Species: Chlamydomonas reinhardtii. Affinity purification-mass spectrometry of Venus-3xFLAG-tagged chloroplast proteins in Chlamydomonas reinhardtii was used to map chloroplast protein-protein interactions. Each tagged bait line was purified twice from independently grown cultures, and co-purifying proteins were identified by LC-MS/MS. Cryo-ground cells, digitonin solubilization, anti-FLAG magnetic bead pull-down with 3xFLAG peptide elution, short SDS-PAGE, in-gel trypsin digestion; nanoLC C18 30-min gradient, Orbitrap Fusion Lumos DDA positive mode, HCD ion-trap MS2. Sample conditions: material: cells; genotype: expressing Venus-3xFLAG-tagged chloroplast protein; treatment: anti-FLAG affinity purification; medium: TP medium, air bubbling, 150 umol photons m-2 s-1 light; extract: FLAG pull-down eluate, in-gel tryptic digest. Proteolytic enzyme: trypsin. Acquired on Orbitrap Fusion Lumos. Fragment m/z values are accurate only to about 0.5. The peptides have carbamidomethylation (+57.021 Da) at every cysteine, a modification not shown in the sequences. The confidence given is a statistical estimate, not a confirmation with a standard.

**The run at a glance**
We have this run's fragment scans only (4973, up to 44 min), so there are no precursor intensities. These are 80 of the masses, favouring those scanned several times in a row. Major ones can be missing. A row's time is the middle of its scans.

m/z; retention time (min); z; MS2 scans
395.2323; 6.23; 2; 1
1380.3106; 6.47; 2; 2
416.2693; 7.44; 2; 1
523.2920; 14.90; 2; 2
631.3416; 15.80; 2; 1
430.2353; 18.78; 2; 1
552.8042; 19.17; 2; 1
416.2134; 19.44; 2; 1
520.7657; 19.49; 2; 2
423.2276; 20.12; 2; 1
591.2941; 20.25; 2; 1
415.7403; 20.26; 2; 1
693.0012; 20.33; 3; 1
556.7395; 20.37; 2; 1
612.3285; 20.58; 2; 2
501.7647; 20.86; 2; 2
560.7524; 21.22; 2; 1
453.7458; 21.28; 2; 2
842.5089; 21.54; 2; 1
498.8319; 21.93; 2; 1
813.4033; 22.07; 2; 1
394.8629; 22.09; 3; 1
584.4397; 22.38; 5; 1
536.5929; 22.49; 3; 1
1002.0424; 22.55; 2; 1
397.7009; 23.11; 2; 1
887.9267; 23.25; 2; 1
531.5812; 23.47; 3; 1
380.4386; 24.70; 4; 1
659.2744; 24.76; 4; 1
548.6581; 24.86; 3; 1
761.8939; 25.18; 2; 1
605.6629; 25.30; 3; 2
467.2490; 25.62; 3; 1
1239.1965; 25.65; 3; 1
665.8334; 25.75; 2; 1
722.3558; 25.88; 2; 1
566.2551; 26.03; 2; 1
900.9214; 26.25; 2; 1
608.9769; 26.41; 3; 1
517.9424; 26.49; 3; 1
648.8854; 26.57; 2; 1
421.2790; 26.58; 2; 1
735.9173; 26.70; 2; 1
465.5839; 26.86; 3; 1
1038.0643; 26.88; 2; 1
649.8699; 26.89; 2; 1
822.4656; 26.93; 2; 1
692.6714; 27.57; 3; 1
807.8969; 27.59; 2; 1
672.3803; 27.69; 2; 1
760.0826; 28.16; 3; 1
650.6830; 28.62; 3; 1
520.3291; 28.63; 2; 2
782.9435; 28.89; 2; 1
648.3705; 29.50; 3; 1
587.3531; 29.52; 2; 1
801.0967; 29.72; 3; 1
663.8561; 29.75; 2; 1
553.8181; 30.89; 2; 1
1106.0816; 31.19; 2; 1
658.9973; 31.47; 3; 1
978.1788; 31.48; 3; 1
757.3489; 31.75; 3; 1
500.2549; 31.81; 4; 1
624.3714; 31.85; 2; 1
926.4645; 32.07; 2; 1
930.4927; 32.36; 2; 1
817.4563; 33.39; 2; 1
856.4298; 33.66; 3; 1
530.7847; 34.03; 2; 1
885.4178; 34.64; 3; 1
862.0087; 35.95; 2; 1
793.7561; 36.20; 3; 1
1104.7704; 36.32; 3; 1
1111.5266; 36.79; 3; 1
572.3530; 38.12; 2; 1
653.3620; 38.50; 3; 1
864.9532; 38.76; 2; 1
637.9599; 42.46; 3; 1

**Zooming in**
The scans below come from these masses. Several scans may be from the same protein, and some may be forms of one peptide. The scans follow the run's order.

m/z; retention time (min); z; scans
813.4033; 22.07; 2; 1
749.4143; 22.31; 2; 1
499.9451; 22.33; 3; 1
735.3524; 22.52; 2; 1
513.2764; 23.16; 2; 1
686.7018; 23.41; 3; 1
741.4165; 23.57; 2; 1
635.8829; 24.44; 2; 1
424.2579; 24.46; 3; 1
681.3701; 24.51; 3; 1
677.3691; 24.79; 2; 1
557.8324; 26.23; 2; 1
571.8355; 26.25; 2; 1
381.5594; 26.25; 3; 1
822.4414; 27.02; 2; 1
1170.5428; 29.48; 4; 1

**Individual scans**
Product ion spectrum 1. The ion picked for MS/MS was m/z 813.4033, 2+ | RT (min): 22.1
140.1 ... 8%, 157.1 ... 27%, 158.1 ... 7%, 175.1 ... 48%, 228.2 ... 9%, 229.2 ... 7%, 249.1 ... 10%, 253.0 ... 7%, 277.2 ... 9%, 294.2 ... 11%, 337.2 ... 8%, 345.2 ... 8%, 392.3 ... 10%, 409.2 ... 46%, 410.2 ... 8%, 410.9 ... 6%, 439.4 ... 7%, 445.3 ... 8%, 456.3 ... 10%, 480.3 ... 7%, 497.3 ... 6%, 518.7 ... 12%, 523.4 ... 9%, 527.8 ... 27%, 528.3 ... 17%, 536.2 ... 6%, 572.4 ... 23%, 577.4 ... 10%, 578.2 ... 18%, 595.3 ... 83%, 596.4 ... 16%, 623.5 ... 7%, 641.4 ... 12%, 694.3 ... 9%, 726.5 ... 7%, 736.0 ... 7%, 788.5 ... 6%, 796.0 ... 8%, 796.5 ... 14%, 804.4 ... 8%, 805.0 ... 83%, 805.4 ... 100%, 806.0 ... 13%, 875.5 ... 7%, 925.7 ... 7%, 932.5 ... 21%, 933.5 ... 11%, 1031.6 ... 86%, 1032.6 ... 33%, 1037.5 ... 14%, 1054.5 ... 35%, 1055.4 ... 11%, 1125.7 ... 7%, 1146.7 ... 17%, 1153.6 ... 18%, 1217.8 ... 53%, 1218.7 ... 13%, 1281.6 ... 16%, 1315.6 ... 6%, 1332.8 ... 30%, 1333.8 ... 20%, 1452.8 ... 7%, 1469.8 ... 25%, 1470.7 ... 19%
Ion assignments: 157.1 [y1-H2O+], 175.1 [y1+], 228.2 [y2-H2O+], 277.2 [b2-NH3+], 294.2 [b2+], 345.2 [y3+], 392.3 [b3-NH3+], 409.2 [b3+], 410.2 [b3+ isotope], 456.3 [y4-NH3+], 480.3 [b4+], 527.8 [b10++], 572.4 [y5+], 577.4 [b5-H2O+ or b11++], 578.2 [b5-NH3+], 595.3 [b5+], 596.4 [b5+ isotope], 641.4 [b12++], 694.3 [b6+], 788.5 [y7+], 804.4 [prec-H2O++], 875.5 [y8+], 932.5 [y9+], 933.5 [y9+ isotope], 1031.6 [y10+], 1032.6 [y10+ isotope], 1037.5 [b10-NH3+], 1054.5 [b10+], 1055.4 [b10+ isotope], 1125.7 [a11+], 1146.7 [y11+], 1153.6 [b11+], 1217.8 [y12+], 1218.7 [y12+ isotope], 1281.6 [b12+], 1315.6 [y13-NH3+], 1332.8 [y13+], 1333.8 [y13+ isotope], 1452.8 [y14-NH3+], 1469.8 [y14+], 1470.7 [y14+ isotope]
Likeliest peptide: RHDADVGSSEVQVAR (0.99)
Source protein: 30S ribosomal protein S15 (CHLRE_06g264300v5, A8HWZ8)

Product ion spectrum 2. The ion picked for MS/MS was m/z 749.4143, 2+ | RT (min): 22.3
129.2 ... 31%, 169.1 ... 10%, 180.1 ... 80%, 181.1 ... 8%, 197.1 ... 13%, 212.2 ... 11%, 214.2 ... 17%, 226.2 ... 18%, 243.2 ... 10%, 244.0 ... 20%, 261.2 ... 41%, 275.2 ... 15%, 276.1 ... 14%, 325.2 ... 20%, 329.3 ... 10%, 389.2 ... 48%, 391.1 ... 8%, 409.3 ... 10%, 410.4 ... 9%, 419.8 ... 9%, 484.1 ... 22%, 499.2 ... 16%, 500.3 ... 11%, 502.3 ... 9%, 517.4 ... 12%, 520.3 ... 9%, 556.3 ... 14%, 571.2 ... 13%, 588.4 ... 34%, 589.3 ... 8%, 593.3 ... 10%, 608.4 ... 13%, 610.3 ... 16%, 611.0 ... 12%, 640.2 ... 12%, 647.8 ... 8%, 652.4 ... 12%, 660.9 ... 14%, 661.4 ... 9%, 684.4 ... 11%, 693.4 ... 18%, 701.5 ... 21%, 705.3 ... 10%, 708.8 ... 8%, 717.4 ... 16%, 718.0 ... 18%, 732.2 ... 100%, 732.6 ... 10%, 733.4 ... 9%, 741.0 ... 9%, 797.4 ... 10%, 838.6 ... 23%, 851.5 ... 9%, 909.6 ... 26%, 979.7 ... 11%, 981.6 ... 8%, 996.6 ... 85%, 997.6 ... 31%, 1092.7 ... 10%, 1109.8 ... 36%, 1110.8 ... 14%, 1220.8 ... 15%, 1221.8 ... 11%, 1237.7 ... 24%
Ion assignments: 129.2 [y1-H2O+], 243.2 [b2-H2O+], 261.2 [b2+], 275.2 [y2+], 389.2 [b3+ or y3+], 419.8 [y7++], 502.3 [b4+], 517.4 [y4+], 588.4 [y5+], 589.3 [b5+], 701.5 [y6+], 797.4 [b7+], 838.6 [y7+], 909.6 [y8+], 981.6 [b9+], 996.6 [y9+], 997.6 [y9+ isotope], 1109.8 [y10+], 1110.8 [y10+ isotope], 1237.7 [y11+]
Likeliest peptide: IM(ox)QISAHLAQNKK (0.99)
Source protein: 30S ribosomal protein S15 (CHLRE_06g264300v5, A8HWZ8)

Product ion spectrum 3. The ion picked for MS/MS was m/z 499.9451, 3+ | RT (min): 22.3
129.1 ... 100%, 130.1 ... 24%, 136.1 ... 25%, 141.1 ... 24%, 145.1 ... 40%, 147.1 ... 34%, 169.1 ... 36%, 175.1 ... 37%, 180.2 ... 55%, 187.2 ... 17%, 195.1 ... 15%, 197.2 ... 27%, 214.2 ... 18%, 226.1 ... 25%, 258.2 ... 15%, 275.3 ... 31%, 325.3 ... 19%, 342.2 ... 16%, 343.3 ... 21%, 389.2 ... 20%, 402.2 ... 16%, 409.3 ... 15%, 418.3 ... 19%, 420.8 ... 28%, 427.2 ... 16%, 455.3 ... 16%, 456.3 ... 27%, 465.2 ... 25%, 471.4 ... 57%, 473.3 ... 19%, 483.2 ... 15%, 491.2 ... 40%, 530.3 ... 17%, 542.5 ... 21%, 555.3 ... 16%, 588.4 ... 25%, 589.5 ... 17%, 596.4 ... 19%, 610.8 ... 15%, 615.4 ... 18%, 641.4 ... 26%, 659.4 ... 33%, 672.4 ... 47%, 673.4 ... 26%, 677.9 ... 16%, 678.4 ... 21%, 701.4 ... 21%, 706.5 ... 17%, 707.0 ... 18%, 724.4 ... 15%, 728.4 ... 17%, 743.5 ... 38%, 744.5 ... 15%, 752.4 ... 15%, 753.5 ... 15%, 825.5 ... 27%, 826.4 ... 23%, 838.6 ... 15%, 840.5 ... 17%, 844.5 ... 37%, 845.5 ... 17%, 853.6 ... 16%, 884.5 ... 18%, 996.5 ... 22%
Same neutral mass as scan 2, in a different charge state and at about the same time. The peaks in common include that scan's y2+, y5+, y6+, y7+ and y9+.
Ion assignments: 129.1 [y1-H2O+], 147.1 [y1+], 195.1 [y3++ or b3++], 258.2 [y2-NH3+], 275.3 [y2+], 389.2 [y3+ or b3+], 455.3 [y8++], 491.2 [b9++], 555.3 [b10++ or y10++], 588.4 [y5+], 701.4 [y6+], 838.6 [y7+], 996.5 [y9+]
Likeliest peptide: IM(ox)QISAHLAQNKK (0.99)
Source protein: 30S ribosomal protein S15 (CHLRE_06g264300v5, A8HWZ8)

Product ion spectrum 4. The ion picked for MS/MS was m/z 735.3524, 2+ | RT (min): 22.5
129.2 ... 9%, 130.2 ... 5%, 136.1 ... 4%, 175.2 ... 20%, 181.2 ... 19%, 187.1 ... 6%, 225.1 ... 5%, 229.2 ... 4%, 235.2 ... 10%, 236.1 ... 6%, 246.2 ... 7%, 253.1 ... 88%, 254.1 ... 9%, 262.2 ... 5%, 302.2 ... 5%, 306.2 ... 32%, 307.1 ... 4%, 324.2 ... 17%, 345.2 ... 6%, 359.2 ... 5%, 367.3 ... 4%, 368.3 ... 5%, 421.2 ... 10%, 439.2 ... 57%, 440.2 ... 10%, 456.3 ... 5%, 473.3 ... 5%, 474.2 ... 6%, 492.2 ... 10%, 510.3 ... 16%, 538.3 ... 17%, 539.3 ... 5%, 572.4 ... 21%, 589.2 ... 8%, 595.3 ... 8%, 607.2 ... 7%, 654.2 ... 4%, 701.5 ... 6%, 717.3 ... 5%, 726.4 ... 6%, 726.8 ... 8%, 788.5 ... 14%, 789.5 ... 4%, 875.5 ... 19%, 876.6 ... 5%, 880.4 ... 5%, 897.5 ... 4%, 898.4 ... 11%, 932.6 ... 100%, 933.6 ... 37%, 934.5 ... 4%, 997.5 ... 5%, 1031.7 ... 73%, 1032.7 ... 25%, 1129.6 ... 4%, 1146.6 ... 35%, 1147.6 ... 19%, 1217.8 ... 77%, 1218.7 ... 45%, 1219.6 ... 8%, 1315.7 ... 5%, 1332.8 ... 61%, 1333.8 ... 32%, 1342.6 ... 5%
Against scan 1, this peptide measures about 156.10 Da lighter. Recurring here: that scan's y5+, y7+, y8+, y9+, y10+, y11+, y12+ and y13+. Moved by the same mass: scan 1's b3+ to 253.1 (b2+ here), b4+ to 324.2 (b3+ here), b5+ to 439.2 (b4+ here), b6+ to 538.3 (b5+ here), b10+ to 898.4 (b9+ here).
Ion assignments: 175.2 [y1+], 225.1 [a2+], 229.2 [y2-NH3+], 235.2 [b2-H2O+], 246.2 [y2+], 253.1 [b2+], 306.2 [b3-H2O+], 324.2 [b3+], 345.2 [y3+], 421.2 [b4-H2O+], 439.2 [b4+], 440.2 [b4+ isotope], 456.3 [y4-NH3+], 473.3 [y4+], 510.3 [a5+], 538.3 [b5+], 539.3 [b5+ isotope], 572.4 [y5+], 595.3 [b6+], 654.2 [a7+], 701.5 [y6+], 726.4 [prec-H2O++], 788.5 [y7+], 789.5 [y7+ isotope], 875.5 [y8+], 876.6 [y8+ isotope], 880.4 [b9-H2O+], 898.4 [b9+], 932.6 [y9+], 933.6 [y9+ isotope], 997.5 [b10+], 1031.7 [y10+], 1032.7 [y10+ isotope], 1129.6 [y11-NH3+], 1146.6 [y11+], 1147.6 [y11+ isotope], 1217.8 [y12+], 1218.7 [y12+ isotope], 1315.7 [y13-NH3+], 1332.8 [y13+], 1333.8 [y13+ isotope]
Likeliest peptide: HDADVGSSEVQVAR (0.99)
Source protein: 30S ribosomal protein S15 (CHLRE_06g264300v5, A8HWZ8)

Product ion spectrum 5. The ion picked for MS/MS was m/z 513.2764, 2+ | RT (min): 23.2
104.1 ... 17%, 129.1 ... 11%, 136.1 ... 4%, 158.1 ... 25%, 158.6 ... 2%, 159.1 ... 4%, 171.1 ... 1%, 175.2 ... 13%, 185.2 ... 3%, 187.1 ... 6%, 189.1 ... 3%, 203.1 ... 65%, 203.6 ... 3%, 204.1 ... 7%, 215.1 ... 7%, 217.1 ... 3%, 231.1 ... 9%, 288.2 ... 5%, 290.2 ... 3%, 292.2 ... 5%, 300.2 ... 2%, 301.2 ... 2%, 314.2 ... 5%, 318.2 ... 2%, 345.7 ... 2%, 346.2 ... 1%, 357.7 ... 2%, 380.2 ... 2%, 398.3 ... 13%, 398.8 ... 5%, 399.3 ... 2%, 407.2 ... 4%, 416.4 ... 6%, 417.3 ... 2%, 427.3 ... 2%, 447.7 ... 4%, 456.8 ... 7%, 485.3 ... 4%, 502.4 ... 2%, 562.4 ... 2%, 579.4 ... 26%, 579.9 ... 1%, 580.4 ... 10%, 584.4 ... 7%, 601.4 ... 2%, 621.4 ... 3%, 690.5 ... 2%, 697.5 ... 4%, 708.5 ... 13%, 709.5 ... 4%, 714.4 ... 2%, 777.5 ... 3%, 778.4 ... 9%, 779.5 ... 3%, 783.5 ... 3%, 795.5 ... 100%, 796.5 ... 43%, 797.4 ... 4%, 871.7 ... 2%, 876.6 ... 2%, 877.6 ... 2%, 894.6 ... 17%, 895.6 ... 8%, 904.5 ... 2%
Ion assignments: 136.1 [Y immonium], 158.1 [y1-NH3+], 175.2 [y1+], 203.1 [a2+], 231.1 [b2+], 288.2 [y2+], 300.2 [b3-H2O+], 318.2 [b3+], 398.3 [y6++ or y3-H2O+], 416.4 [y3+], 417.3 [y3+ isotope], 562.4 [y4-NH3+], 579.4 [y4+], 690.5 [y5-H2O+], 708.5 [y5+], 709.5 [y5+ isotope], 777.5 [y6-H2O+], 778.4 [y6-NH3+], 779.5 [y6-NH3+ isotope], 795.5 [y6+], 796.5 [y6+ isotope], 876.6 [y7-H2O+], 894.6 [y7+], 895.6 [y7+ isotope]
Likeliest peptide: MVSEYKIR (0.99)
Source protein: 30S ribosomal protein S15 (CHLRE_06g264300v5, A8HWZ8)

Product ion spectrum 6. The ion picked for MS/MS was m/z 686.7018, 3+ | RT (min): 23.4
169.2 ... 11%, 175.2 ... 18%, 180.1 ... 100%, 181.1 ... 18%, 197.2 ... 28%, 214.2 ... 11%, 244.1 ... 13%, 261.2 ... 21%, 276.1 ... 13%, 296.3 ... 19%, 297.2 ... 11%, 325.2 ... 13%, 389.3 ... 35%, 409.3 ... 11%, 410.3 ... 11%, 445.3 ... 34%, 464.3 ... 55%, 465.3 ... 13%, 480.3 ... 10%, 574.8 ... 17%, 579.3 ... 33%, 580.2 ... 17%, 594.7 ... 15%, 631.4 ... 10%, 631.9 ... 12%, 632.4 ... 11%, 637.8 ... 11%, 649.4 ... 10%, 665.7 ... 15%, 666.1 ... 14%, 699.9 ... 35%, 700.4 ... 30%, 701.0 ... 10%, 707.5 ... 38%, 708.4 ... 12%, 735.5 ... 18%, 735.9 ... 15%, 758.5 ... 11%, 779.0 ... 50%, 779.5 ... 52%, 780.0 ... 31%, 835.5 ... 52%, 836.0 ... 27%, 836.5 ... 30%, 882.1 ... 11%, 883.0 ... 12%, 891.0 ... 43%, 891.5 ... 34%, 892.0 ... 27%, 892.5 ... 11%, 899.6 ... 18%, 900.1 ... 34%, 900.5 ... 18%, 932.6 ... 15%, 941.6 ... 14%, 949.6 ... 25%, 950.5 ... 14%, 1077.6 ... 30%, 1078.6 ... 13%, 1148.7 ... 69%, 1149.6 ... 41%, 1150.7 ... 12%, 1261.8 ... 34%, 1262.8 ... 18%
Relative to scan 2, this peptide measures about 560.27 Da heavier. Shared peaks include that scan's b2+. Shifted by that mass, divided by the ion's charge: scan 2's y2+ to 835.5 (y7+ here), y4+ to 1077.6 (y9+ here), y5+ to 1148.7 (y10+ here), y6+ to 1261.8 (y11+ here), y7++ to 699.9 (y12++ here).
Ion assignments: 175.2 [y1+], 261.2 [b2+], 389.3 [b3+], 464.3 [y4+], 465.3 [y4+ isotope], 574.8 [y10++], 579.3 [y5+], 631.4 [y11++], 632.4 [a6+], 649.4 [y17+++], 699.9 [y12++], 707.5 [y6+], 708.4 [y6+ isotope], 735.5 [y13++], 779.0 [y14++], 835.5 [y7+], 899.6 [y16++], 932.6 [y8-NH3+], 949.6 [y8+], 950.5 [y8+ isotope], 1077.6 [y9+], 1078.6 [y9+ isotope], 1148.7 [y10+], 1149.6 [y10+ isotope], 1261.8 [y11+], 1262.8 [y11+ isotope]
Likeliest peptide: IM(ox)QISAHLAQNKKDFAAR (0.99)
Source protein: 30S ribosomal protein S15 (CHLRE_06g264300v5, A8HWZ8)

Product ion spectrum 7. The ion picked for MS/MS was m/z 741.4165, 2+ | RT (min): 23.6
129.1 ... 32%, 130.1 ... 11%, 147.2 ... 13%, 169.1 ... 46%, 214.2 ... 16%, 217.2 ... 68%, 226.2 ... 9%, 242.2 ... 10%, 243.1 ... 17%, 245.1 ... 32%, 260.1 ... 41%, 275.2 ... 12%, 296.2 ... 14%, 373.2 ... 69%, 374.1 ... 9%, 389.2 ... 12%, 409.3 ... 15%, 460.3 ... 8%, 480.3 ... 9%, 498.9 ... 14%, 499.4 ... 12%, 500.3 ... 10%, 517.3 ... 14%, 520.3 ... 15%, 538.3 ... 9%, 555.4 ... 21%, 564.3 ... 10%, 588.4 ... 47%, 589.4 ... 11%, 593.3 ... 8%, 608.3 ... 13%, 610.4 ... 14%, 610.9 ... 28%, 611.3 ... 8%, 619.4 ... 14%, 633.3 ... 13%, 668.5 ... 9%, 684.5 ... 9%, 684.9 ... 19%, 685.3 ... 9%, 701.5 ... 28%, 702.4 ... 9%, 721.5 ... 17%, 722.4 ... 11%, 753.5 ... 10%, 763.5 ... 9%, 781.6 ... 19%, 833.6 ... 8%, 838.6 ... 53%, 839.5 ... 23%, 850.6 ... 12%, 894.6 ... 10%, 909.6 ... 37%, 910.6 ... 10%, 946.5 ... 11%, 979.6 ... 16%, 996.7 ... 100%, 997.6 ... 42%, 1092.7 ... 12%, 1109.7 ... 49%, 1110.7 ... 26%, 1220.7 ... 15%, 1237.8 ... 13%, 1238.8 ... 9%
Relative to scan 3, the neutral mass is about 16.00 Da lighter. Recurring here: scan 3's y1+, y2+, y5+, y6+, y7+ and y9+.
Ion assignments: 129.1 [y1-H2O+], 147.2 [y1+], 217.2 [a2+], 245.1 [b2+], 275.2 [y2+], 373.2 [b3+], 374.1 [b3+ isotope], 389.2 [y3+], 498.9 [y9++], 499.4 [y4-H2O+], 517.3 [y4+], 555.4 [b5-H2O+], 588.4 [y5+], 589.4 [y5+ isotope], 619.4 [y11++], 668.5 [b12++], 684.5 [y6-NH3+], 684.9 [y12++], 701.5 [y6+], 702.4 [y6+ isotope], 763.5 [b7-H2O+], 781.6 [b7+], 838.6 [y7+], 839.5 [y7+ isotope], 894.6 [b8+], 909.6 [y8+], 910.6 [y8+ isotope], 979.6 [y9-NH3+], 996.7 [y9+], 997.6 [y9+ isotope], 1092.7 [y10-NH3+], 1109.7 [y10+], 1110.7 [y10+ isotope], 1220.7 [y11-NH3+], 1237.8 [y11+], 1238.8 [y11+ isotope]
Likeliest peptide: IMQISAHLAQNKK (0.99)
Source protein: 30S ribosomal protein S15 (CHLRE_06g264300v5, A8HWZ8)

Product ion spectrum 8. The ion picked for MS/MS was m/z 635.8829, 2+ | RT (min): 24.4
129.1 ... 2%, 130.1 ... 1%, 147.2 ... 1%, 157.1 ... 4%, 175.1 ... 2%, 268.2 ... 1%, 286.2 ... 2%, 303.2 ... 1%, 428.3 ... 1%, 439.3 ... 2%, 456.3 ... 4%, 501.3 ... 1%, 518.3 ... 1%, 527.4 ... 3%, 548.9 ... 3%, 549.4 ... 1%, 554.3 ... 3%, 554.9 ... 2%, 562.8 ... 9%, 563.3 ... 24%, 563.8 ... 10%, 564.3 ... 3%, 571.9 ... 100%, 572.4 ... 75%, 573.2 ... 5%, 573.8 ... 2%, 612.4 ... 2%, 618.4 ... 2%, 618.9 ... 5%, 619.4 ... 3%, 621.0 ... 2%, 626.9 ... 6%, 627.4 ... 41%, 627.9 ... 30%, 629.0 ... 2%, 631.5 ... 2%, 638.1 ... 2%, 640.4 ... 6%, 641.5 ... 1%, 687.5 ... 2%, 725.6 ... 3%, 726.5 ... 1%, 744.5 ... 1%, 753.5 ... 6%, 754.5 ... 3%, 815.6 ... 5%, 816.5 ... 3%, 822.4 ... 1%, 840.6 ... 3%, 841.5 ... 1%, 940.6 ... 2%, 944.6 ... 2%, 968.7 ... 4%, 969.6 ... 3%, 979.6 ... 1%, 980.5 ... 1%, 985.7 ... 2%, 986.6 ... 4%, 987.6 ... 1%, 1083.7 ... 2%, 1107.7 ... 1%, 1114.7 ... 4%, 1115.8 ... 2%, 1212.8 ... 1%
Ion assignments: 147.2 [y1+], 286.2 [y2-NH3+], 303.2 [y2+], 456.3 [b4+], 518.3 [y4+], 527.4 [b5+], 548.9 [y10-H2O++], 563.3 [b10++], 612.4 [a6+], 626.9 [prec-H2O++], 640.4 [b6+], 641.5 [b6+ isotope], 725.6 [a7+], 753.5 [b7+], 754.5 [b7+ isotope], 815.6 [y7+], 816.5 [y7+ isotope], 840.6 [b8+], 841.5 [b8+ isotope], 940.6 [a9+], 968.7 [b9+], 969.6 [b9+ isotope], 1114.7 [y10+], 1115.8 [y10+ isotope]
Likeliest peptide: RGLEAILSQRK (0.99)
Source protein: 30S ribosomal protein S15 (CHLRE_06g264300v5, A8HWZ8)

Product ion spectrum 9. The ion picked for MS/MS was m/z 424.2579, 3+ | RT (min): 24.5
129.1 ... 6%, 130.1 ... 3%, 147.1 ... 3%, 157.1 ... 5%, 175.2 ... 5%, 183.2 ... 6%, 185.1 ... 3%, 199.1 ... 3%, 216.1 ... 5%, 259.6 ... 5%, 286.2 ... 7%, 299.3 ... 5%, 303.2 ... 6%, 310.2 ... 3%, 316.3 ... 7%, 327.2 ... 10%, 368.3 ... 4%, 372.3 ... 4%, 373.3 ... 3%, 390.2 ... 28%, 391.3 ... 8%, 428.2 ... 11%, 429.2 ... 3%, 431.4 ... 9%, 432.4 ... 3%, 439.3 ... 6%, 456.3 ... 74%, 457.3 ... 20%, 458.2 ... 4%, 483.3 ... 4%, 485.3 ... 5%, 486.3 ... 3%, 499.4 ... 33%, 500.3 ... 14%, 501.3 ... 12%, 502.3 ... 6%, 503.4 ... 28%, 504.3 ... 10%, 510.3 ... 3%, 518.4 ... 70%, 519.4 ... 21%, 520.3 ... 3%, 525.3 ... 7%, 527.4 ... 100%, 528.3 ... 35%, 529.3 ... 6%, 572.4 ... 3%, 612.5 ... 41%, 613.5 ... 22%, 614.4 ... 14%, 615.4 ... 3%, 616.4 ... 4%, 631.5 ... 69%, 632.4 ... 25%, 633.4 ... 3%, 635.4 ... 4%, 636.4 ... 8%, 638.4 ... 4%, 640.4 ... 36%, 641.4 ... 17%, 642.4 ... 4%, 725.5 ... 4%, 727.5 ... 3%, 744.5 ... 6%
Same neutral mass as scan 8, at another charge and at about the same time. The peaks in common include scan 8's b4+, b5+, b6+, y1+, y2+ and y4+.
Ion assignments: 147.1 [y1+], 286.2 [y2-NH3+], 299.3 [a3+], 303.2 [y2+], 316.3 [y5++], 327.2 [b3+], 428.2 [a4+], 431.4 [y3+], 432.4 [y3+ isotope], 439.3 [b4-NH3+], 456.3 [b4+], 457.3 [b4+ isotope], 518.4 [y4+], 519.4 [y4+ isotope], 527.4 [b5+], 528.3 [b5+ isotope], 631.5 [y5+], 632.4 [y5+ isotope], 640.4 [b6+], 641.4 [b6+ isotope], 744.5 [y6+]
Likeliest peptide: RGLEAILSQRK (0.99)
Source protein: 30S ribosomal protein S15 (CHLRE_06g264300v5, A8HWZ8)

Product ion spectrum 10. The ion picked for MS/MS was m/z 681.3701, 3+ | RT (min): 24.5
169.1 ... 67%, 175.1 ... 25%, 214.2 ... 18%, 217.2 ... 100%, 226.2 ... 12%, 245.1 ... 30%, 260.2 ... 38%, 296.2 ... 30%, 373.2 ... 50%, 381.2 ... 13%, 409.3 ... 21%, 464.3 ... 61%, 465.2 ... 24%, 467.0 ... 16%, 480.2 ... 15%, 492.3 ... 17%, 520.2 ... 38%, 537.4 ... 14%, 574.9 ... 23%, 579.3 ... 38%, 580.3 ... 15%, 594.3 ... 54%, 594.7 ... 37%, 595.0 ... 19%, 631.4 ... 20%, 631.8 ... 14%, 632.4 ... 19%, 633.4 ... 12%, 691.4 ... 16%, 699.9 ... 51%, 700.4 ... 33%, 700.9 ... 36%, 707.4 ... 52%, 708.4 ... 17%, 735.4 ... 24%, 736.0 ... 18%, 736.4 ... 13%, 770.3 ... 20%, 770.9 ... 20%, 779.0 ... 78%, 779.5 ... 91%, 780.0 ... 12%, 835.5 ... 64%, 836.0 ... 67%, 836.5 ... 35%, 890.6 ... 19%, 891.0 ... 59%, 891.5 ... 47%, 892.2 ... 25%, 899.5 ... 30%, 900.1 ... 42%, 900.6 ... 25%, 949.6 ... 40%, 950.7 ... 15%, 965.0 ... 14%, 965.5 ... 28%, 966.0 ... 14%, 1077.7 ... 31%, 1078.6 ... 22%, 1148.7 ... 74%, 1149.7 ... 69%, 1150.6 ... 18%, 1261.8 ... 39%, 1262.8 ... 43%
Compared with scan 6, this peptide measures about 16.00 Da lighter. Recurring here: scan 6's y9+, y10+, y10++, y11+, y11++, y12++, y13++ and y14++. Moved by the same mass: scan 6's b2+ to 245.1, b3+ to 373.2.
Ion assignments: 175.1 [y1+], 217.2 [a2+], 245.1 [b2+], 373.2 [b3+], 464.3 [y4+], 465.2 [y4+ isotope], 467.0 [y12+++], 574.9 [y10++], 579.3 [y5+], 580.3 [y5+ isotope], 631.4 [y11++], 699.9 [y12++], 707.4 [y6+], 708.4 [y6+ isotope], 735.4 [y13++], 779.0 [y14++], 835.5 [y7+], 949.6 [y8+], 950.7 [y8+ isotope], 965.0 [y17++], 1077.7 [y9+], 1078.6 [y9+ isotope], 1148.7 [y10+], 1261.8 [y11+]
Likeliest peptide: IMQISAHLAQNKKDFAAR (0.99)
Source protein: 30S ribosomal protein S15 (CHLRE_06g264300v5, A8HWZ8)

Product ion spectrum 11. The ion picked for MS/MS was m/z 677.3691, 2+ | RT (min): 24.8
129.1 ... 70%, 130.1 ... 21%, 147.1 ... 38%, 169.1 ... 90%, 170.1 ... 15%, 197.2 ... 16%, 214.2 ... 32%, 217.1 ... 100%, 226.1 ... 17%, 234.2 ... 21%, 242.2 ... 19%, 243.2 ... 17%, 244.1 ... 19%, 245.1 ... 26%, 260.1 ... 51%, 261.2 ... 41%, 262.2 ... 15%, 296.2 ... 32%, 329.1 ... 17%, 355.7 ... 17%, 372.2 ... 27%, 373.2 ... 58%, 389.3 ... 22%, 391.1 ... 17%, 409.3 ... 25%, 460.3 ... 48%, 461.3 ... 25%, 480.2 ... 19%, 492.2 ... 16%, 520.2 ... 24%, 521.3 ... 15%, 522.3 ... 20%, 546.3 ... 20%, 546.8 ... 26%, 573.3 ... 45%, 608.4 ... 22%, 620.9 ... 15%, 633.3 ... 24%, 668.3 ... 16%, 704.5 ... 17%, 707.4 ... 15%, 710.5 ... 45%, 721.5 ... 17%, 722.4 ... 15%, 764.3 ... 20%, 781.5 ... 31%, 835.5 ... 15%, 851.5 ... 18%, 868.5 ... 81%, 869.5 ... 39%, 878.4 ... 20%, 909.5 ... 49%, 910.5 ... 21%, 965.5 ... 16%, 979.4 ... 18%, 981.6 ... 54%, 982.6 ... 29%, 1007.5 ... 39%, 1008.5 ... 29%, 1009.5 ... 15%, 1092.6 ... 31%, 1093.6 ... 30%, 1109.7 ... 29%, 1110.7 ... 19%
Relative to scan 7, this peptide measures about 128.09 Da lighter. The peaks in common include scan 7's b2+, b3+ and y1+. Moved by the same mass: that scan's y4+ to 389.3 (y3+ here), y5+ to 460.3 (y4+ here), y7+ to 710.5 (y6+ here), y8+ to 781.5 (y7+ here), y9+ to 868.5 (y8+ here).
Ion assignments: 129.1 [y1-H2O+], 147.1 [y1+], 217.1 [a2+], 245.1 [b2+], 355.7 [y6++], 372.2 [y3-NH3+], 373.2 [b3+], 389.3 [y3+], 460.3 [y4+], 573.3 [y5+ or b5+], 620.9 [y11++], 668.3 [prec-H2O++], 710.5 [y6+], 764.3 [b7-NH3+ or y7-NH3+], 781.5 [y7+], 851.5 [y8-NH3+], 868.5 [y8+], 869.5 [y8+ isotope], 965.5 [b9+], 981.6 [y9+], 982.6 [y9+ isotope], 1109.7 [y10+], 1110.7 [y10+ isotope]
Likeliest peptide: IMQISAHLAQNK (0.99)
Source protein: 30S ribosomal protein S15 (CHLRE_06g264300v5, A8HWZ8)

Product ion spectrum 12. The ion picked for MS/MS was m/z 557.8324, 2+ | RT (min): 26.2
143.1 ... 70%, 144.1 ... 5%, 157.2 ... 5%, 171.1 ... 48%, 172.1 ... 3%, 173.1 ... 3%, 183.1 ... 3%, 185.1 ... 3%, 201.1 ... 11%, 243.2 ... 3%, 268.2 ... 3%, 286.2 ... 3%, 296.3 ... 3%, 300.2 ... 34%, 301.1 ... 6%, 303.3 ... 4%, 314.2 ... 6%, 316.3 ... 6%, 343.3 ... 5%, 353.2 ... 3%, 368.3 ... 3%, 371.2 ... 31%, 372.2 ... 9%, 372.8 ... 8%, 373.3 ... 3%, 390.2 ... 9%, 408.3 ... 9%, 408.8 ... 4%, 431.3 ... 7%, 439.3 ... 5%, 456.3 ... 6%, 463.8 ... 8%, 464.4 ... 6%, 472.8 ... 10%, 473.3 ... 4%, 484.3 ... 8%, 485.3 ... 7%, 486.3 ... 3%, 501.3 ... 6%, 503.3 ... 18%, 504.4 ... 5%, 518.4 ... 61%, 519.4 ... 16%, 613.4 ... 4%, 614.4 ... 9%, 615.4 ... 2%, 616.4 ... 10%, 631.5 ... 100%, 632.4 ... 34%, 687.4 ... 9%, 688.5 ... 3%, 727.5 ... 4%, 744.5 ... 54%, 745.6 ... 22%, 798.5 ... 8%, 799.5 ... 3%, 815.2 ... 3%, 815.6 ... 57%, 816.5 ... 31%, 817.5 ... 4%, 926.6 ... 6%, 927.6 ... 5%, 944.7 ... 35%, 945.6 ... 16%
Against scan 8, the neutral mass is about 156.10 Da lighter. Recurring here: scan 8's y2+, y4+ and y7+. Shifted by that mass: that scan's b4+ to 300.2 (b3+ here), b5+ to 371.2 (b4+ here), b6+ to 484.3 (b5+ here).
Ion assignments: 143.1 [a2+], 171.1 [b2+], 286.2 [y2-NH3+], 300.2 [b3+], 303.3 [y2+], 316.3 [y5++], 343.3 [a4+], 353.2 [b4-H2O+], 371.2 [b4+], 372.2 [b4+ isotope], 372.8 [y6++], 408.3 [y7++], 431.3 [y3+], 456.3 [a5+], 463.8 [y8-H2O++], 472.8 [y8++], 484.3 [b5+], 501.3 [y4-NH3+], 518.4 [y4+], 519.4 [y4+ isotope], 613.4 [y5-H2O+], 614.4 [y5-NH3+], 615.4 [y5-NH3+ isotope], 631.5 [y5+], 632.4 [y5+ isotope], 727.5 [y6-NH3+], 744.5 [y6+], 745.6 [y6+ isotope], 798.5 [y7-NH3+], 799.5 [y7-NH3+ isotope], 815.6 [y7+], 816.5 [y7+ isotope], 926.6 [y8-H2O+], 944.7 [y8+], 945.6 [y8+ isotope]
Likeliest peptide: GLEAILSQRK (0.99)
Source protein: 30S ribosomal protein S15 (CHLRE_06g264300v5, A8HWZ8)

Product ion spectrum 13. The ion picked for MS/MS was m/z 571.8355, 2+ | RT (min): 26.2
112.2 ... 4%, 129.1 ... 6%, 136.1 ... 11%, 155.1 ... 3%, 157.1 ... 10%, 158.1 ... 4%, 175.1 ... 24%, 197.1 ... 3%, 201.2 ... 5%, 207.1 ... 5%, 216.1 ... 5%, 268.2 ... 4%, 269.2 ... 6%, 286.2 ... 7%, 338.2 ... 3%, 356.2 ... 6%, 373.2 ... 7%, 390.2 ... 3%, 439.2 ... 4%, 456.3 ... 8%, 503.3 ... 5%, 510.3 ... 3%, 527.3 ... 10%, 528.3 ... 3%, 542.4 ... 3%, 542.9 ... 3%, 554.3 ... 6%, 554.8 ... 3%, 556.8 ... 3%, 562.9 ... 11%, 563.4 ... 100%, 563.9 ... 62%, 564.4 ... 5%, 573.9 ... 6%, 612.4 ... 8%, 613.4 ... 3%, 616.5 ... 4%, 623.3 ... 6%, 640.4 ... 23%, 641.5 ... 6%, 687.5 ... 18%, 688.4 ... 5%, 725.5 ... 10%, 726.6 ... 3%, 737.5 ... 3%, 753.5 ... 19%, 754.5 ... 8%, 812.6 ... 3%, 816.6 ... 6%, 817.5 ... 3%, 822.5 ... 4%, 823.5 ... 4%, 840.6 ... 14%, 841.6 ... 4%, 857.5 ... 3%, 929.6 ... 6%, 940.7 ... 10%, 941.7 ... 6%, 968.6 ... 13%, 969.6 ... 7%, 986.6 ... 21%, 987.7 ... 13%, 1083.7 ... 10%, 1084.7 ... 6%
Compared with scan 8, the neutral mass is about 128.09 Da lighter. The peaks in common include scan 8's b4+, b5+, b6+, b7+, b8+ and b9+. Shifted by that mass: that scan's y2+ to 175.1 (y1+ here), y4+ to 390.2 (y3+ here), y7+ to 687.5 (y6+ here), y10+ to 986.6 (y9+ here).
Ion assignments: 129.1 [a1+], 157.1 [y1-H2O+], 175.1 [y1+], 197.1 [b2-NH3+], 286.2 [y2-NH3+], 373.2 [y3-NH3+], 390.2 [y3+], 439.2 [b4-NH3+], 456.3 [b4+], 503.3 [y4+], 510.3 [b5-NH3+], 527.3 [b5+], 528.3 [b5+ isotope], 562.9 [prec-H2O++], 612.4 [a6+], 616.5 [y5+], 623.3 [b6-NH3+], 640.4 [b6+], 641.5 [b6+ isotope], 687.5 [y6+], 688.4 [y6+ isotope], 725.5 [a7+], 753.5 [b7+], 754.5 [b7+ isotope], 816.6 [y7+], 817.5 [y7+ isotope], 822.5 [b8-H2O+], 840.6 [b8+], 841.6 [b8+ isotope], 929.6 [y8+], 940.7 [a9+], 968.6 [b9+], 986.6 [y9+], 987.7 [y9+ isotope]
Likeliest peptide: RGLEAILSQR (0.99)
Source protein: 30S ribosomal protein S15 (CHLRE_06g264300v5, A8HWZ8)

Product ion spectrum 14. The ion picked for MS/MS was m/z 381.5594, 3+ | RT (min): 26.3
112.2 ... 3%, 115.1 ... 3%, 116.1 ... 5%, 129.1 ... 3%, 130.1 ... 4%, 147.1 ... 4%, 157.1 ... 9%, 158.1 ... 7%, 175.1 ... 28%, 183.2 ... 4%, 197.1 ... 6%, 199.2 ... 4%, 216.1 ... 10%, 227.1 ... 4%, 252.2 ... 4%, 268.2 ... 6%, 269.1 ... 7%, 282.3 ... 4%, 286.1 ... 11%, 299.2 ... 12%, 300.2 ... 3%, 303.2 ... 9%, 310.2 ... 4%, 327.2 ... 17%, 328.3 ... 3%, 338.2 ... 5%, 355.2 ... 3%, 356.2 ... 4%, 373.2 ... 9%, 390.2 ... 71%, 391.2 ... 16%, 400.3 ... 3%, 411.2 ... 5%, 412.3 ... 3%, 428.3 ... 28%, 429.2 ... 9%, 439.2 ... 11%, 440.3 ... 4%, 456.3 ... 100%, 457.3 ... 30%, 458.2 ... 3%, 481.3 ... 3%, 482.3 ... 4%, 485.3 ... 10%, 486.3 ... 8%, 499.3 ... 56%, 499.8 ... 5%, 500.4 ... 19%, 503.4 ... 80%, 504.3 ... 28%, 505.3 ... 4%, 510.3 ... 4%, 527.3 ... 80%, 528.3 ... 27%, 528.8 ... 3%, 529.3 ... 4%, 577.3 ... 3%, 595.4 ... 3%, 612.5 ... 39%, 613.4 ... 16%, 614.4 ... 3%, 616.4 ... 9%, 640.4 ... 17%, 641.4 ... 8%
Same neutral mass as scan 13, in a different charge state and at about the same time. Shared peaks include that scan's b4+, b5+, b6+, y1+, y3+, y4+ and y5+.
Ion assignments: 129.1 [a1+], 157.1 [y1-H2O+], 175.1 [y1+], 197.1 [b2-NH3+], 286.1 [y2-NH3+], 299.2 [a3+], 303.2 [y2+], 310.2 [b3-NH3+], 327.2 [b3+], 373.2 [y3-NH3+], 390.2 [y3+], 391.2 [y3+ isotope], 428.3 [a4+], 439.2 [b4-NH3+], 440.3 [b4-NH3+ isotope], 456.3 [b4+], 457.3 [b4+ isotope], 503.4 [y4+], 504.3 [y4+ isotope], 527.3 [b5+], 528.3 [b5+ isotope], 616.4 [y5+], 640.4 [b6+], 641.4 [b6+ isotope]
Likeliest peptide: RGLEAILSQR (0.99)
Source protein: 30S ribosomal protein S15 (CHLRE_06g264300v5, A8HWZ8)

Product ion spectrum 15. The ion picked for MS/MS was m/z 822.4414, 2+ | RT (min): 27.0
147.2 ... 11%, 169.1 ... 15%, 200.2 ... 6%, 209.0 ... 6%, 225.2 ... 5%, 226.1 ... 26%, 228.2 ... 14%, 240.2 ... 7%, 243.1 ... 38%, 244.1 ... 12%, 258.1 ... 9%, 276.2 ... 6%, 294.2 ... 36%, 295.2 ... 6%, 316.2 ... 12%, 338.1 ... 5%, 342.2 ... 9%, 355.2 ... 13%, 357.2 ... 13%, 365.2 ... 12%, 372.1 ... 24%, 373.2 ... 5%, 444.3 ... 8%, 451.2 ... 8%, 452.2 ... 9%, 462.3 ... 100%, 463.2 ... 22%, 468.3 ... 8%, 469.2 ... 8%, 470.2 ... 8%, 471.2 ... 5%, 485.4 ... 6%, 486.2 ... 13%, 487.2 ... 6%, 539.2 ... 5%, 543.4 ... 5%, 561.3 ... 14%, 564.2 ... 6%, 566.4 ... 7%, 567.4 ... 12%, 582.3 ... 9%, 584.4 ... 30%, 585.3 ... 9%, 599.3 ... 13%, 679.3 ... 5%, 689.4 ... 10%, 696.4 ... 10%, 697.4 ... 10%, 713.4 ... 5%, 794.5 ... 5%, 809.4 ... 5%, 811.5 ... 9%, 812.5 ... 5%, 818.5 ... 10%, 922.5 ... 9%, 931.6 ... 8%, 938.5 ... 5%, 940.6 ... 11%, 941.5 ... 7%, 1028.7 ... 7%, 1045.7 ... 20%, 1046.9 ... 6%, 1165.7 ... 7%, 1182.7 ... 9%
Ion assignments: 147.2 [y1+], 225.2 [b2-H2O+], 226.1 [b2-NH3+], 243.1 [b2+], 276.2 [y2-H2O+], 294.2 [y2+], 355.2 [b3-NH3+], 365.2 [y3+], 372.1 [b3+], 373.2 [b3+ isotope], 444.3 [y4-H2O+], 462.3 [y4+], 463.2 [y4+ isotope], 468.3 [b4-H2O+], 486.2 [b4+], 543.4 [y5-H2O+], 561.3 [y5+], 582.3 [b5-NH3+], 599.3 [b5+], 689.4 [y6+], 696.4 [b6-NH3+], 713.4 [b6+], 809.4 [b7-NH3+], 818.5 [y7+], 931.6 [y8+], 938.5 [b8-NH3+], 1028.7 [y9-NH3+], 1045.7 [y9+], 1046.9 [y9+ isotope], 1165.7 [b10-NH3+], 1182.7 [b10+]
Likeliest peptide: NQENINLEKVPAFK (0.99)
Source protein: 30S ribosomal protein S15 (CHLRE_06g264300v5, A8HWZ8)

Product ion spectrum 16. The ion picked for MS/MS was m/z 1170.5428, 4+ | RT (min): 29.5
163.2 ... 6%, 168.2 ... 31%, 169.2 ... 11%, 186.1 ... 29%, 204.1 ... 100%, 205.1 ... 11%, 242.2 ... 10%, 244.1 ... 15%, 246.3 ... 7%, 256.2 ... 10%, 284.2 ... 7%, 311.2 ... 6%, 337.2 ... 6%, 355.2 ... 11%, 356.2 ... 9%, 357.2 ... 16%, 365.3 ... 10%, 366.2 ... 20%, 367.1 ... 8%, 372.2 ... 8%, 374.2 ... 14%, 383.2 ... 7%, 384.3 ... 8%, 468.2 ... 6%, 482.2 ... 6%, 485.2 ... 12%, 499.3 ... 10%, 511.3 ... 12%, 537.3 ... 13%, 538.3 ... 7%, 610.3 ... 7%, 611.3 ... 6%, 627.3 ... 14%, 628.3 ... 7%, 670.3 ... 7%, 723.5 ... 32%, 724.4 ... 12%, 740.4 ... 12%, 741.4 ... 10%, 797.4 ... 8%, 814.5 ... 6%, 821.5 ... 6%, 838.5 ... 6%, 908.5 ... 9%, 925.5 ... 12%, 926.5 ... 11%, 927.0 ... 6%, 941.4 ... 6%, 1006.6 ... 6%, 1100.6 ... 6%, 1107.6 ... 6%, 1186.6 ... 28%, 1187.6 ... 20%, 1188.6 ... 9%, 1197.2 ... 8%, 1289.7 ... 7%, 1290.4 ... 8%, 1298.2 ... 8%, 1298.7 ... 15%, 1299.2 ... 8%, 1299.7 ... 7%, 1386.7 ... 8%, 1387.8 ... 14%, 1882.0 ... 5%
Ion assignments: nothing assigned
Likeliest peptide: none found

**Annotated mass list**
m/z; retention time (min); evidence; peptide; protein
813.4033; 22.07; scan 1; RHDADVGSSEVQVAR; 30S ribosomal protein S15 (A8HWZ8)
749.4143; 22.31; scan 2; IM(ox)QISAHLAQNKK; 30S ribosomal protein S15 (A8HWZ8)
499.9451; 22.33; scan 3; IM(ox)QISAHLAQNKK; 30S ribosomal protein S15 (A8HWZ8)
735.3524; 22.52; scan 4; HDADVGSSEVQVAR; 30S ribosomal protein S15 (A8HWZ8)
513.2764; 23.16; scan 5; MVSEYKIR; 30S ribosomal protein S15 (A8HWZ8)
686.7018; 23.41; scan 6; IM(ox)QISAHLAQNKKDFAAR; 30S ribosomal protein S15 (A8HWZ8)
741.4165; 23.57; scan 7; IMQISAHLAQNKK; 30S ribosomal protein S15 (A8HWZ8)
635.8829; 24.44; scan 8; RGLEAILSQRK; 30S ribosomal protein S15 (A8HWZ8)
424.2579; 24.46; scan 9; RGLEAILSQRK; 30S ribosomal protein S15 (A8HWZ8)
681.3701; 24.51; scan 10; IMQISAHLAQNKKDFAAR; 30S ribosomal protein S15 (A8HWZ8)
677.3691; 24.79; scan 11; IMQISAHLAQNK; 30S ribosomal protein S15 (A8HWZ8)
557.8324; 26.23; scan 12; GLEAILSQRK; 30S ribosomal protein S15 (A8HWZ8)
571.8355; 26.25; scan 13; RGLEAILSQR; 30S ribosomal protein S15 (A8HWZ8)
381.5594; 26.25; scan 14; RGLEAILSQR; 30S ribosomal protein S15 (A8HWZ8)
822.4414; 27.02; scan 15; NQENINLEKVPAFK; 30S ribosomal protein S15 (A8HWZ8)
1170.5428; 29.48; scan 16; unknown; -

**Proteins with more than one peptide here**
- Scans 1, 2, 3, 4, 5, 6, 7, 8, 9, 10, 11, 12, 13, 14 and 15: 10 peptides of 30S ribosomal protein S15 (CHLRE_06g264300v5, A8HWZ8). These scans cover residues 38-66, 71-99 and 116-123 of its 141 residues.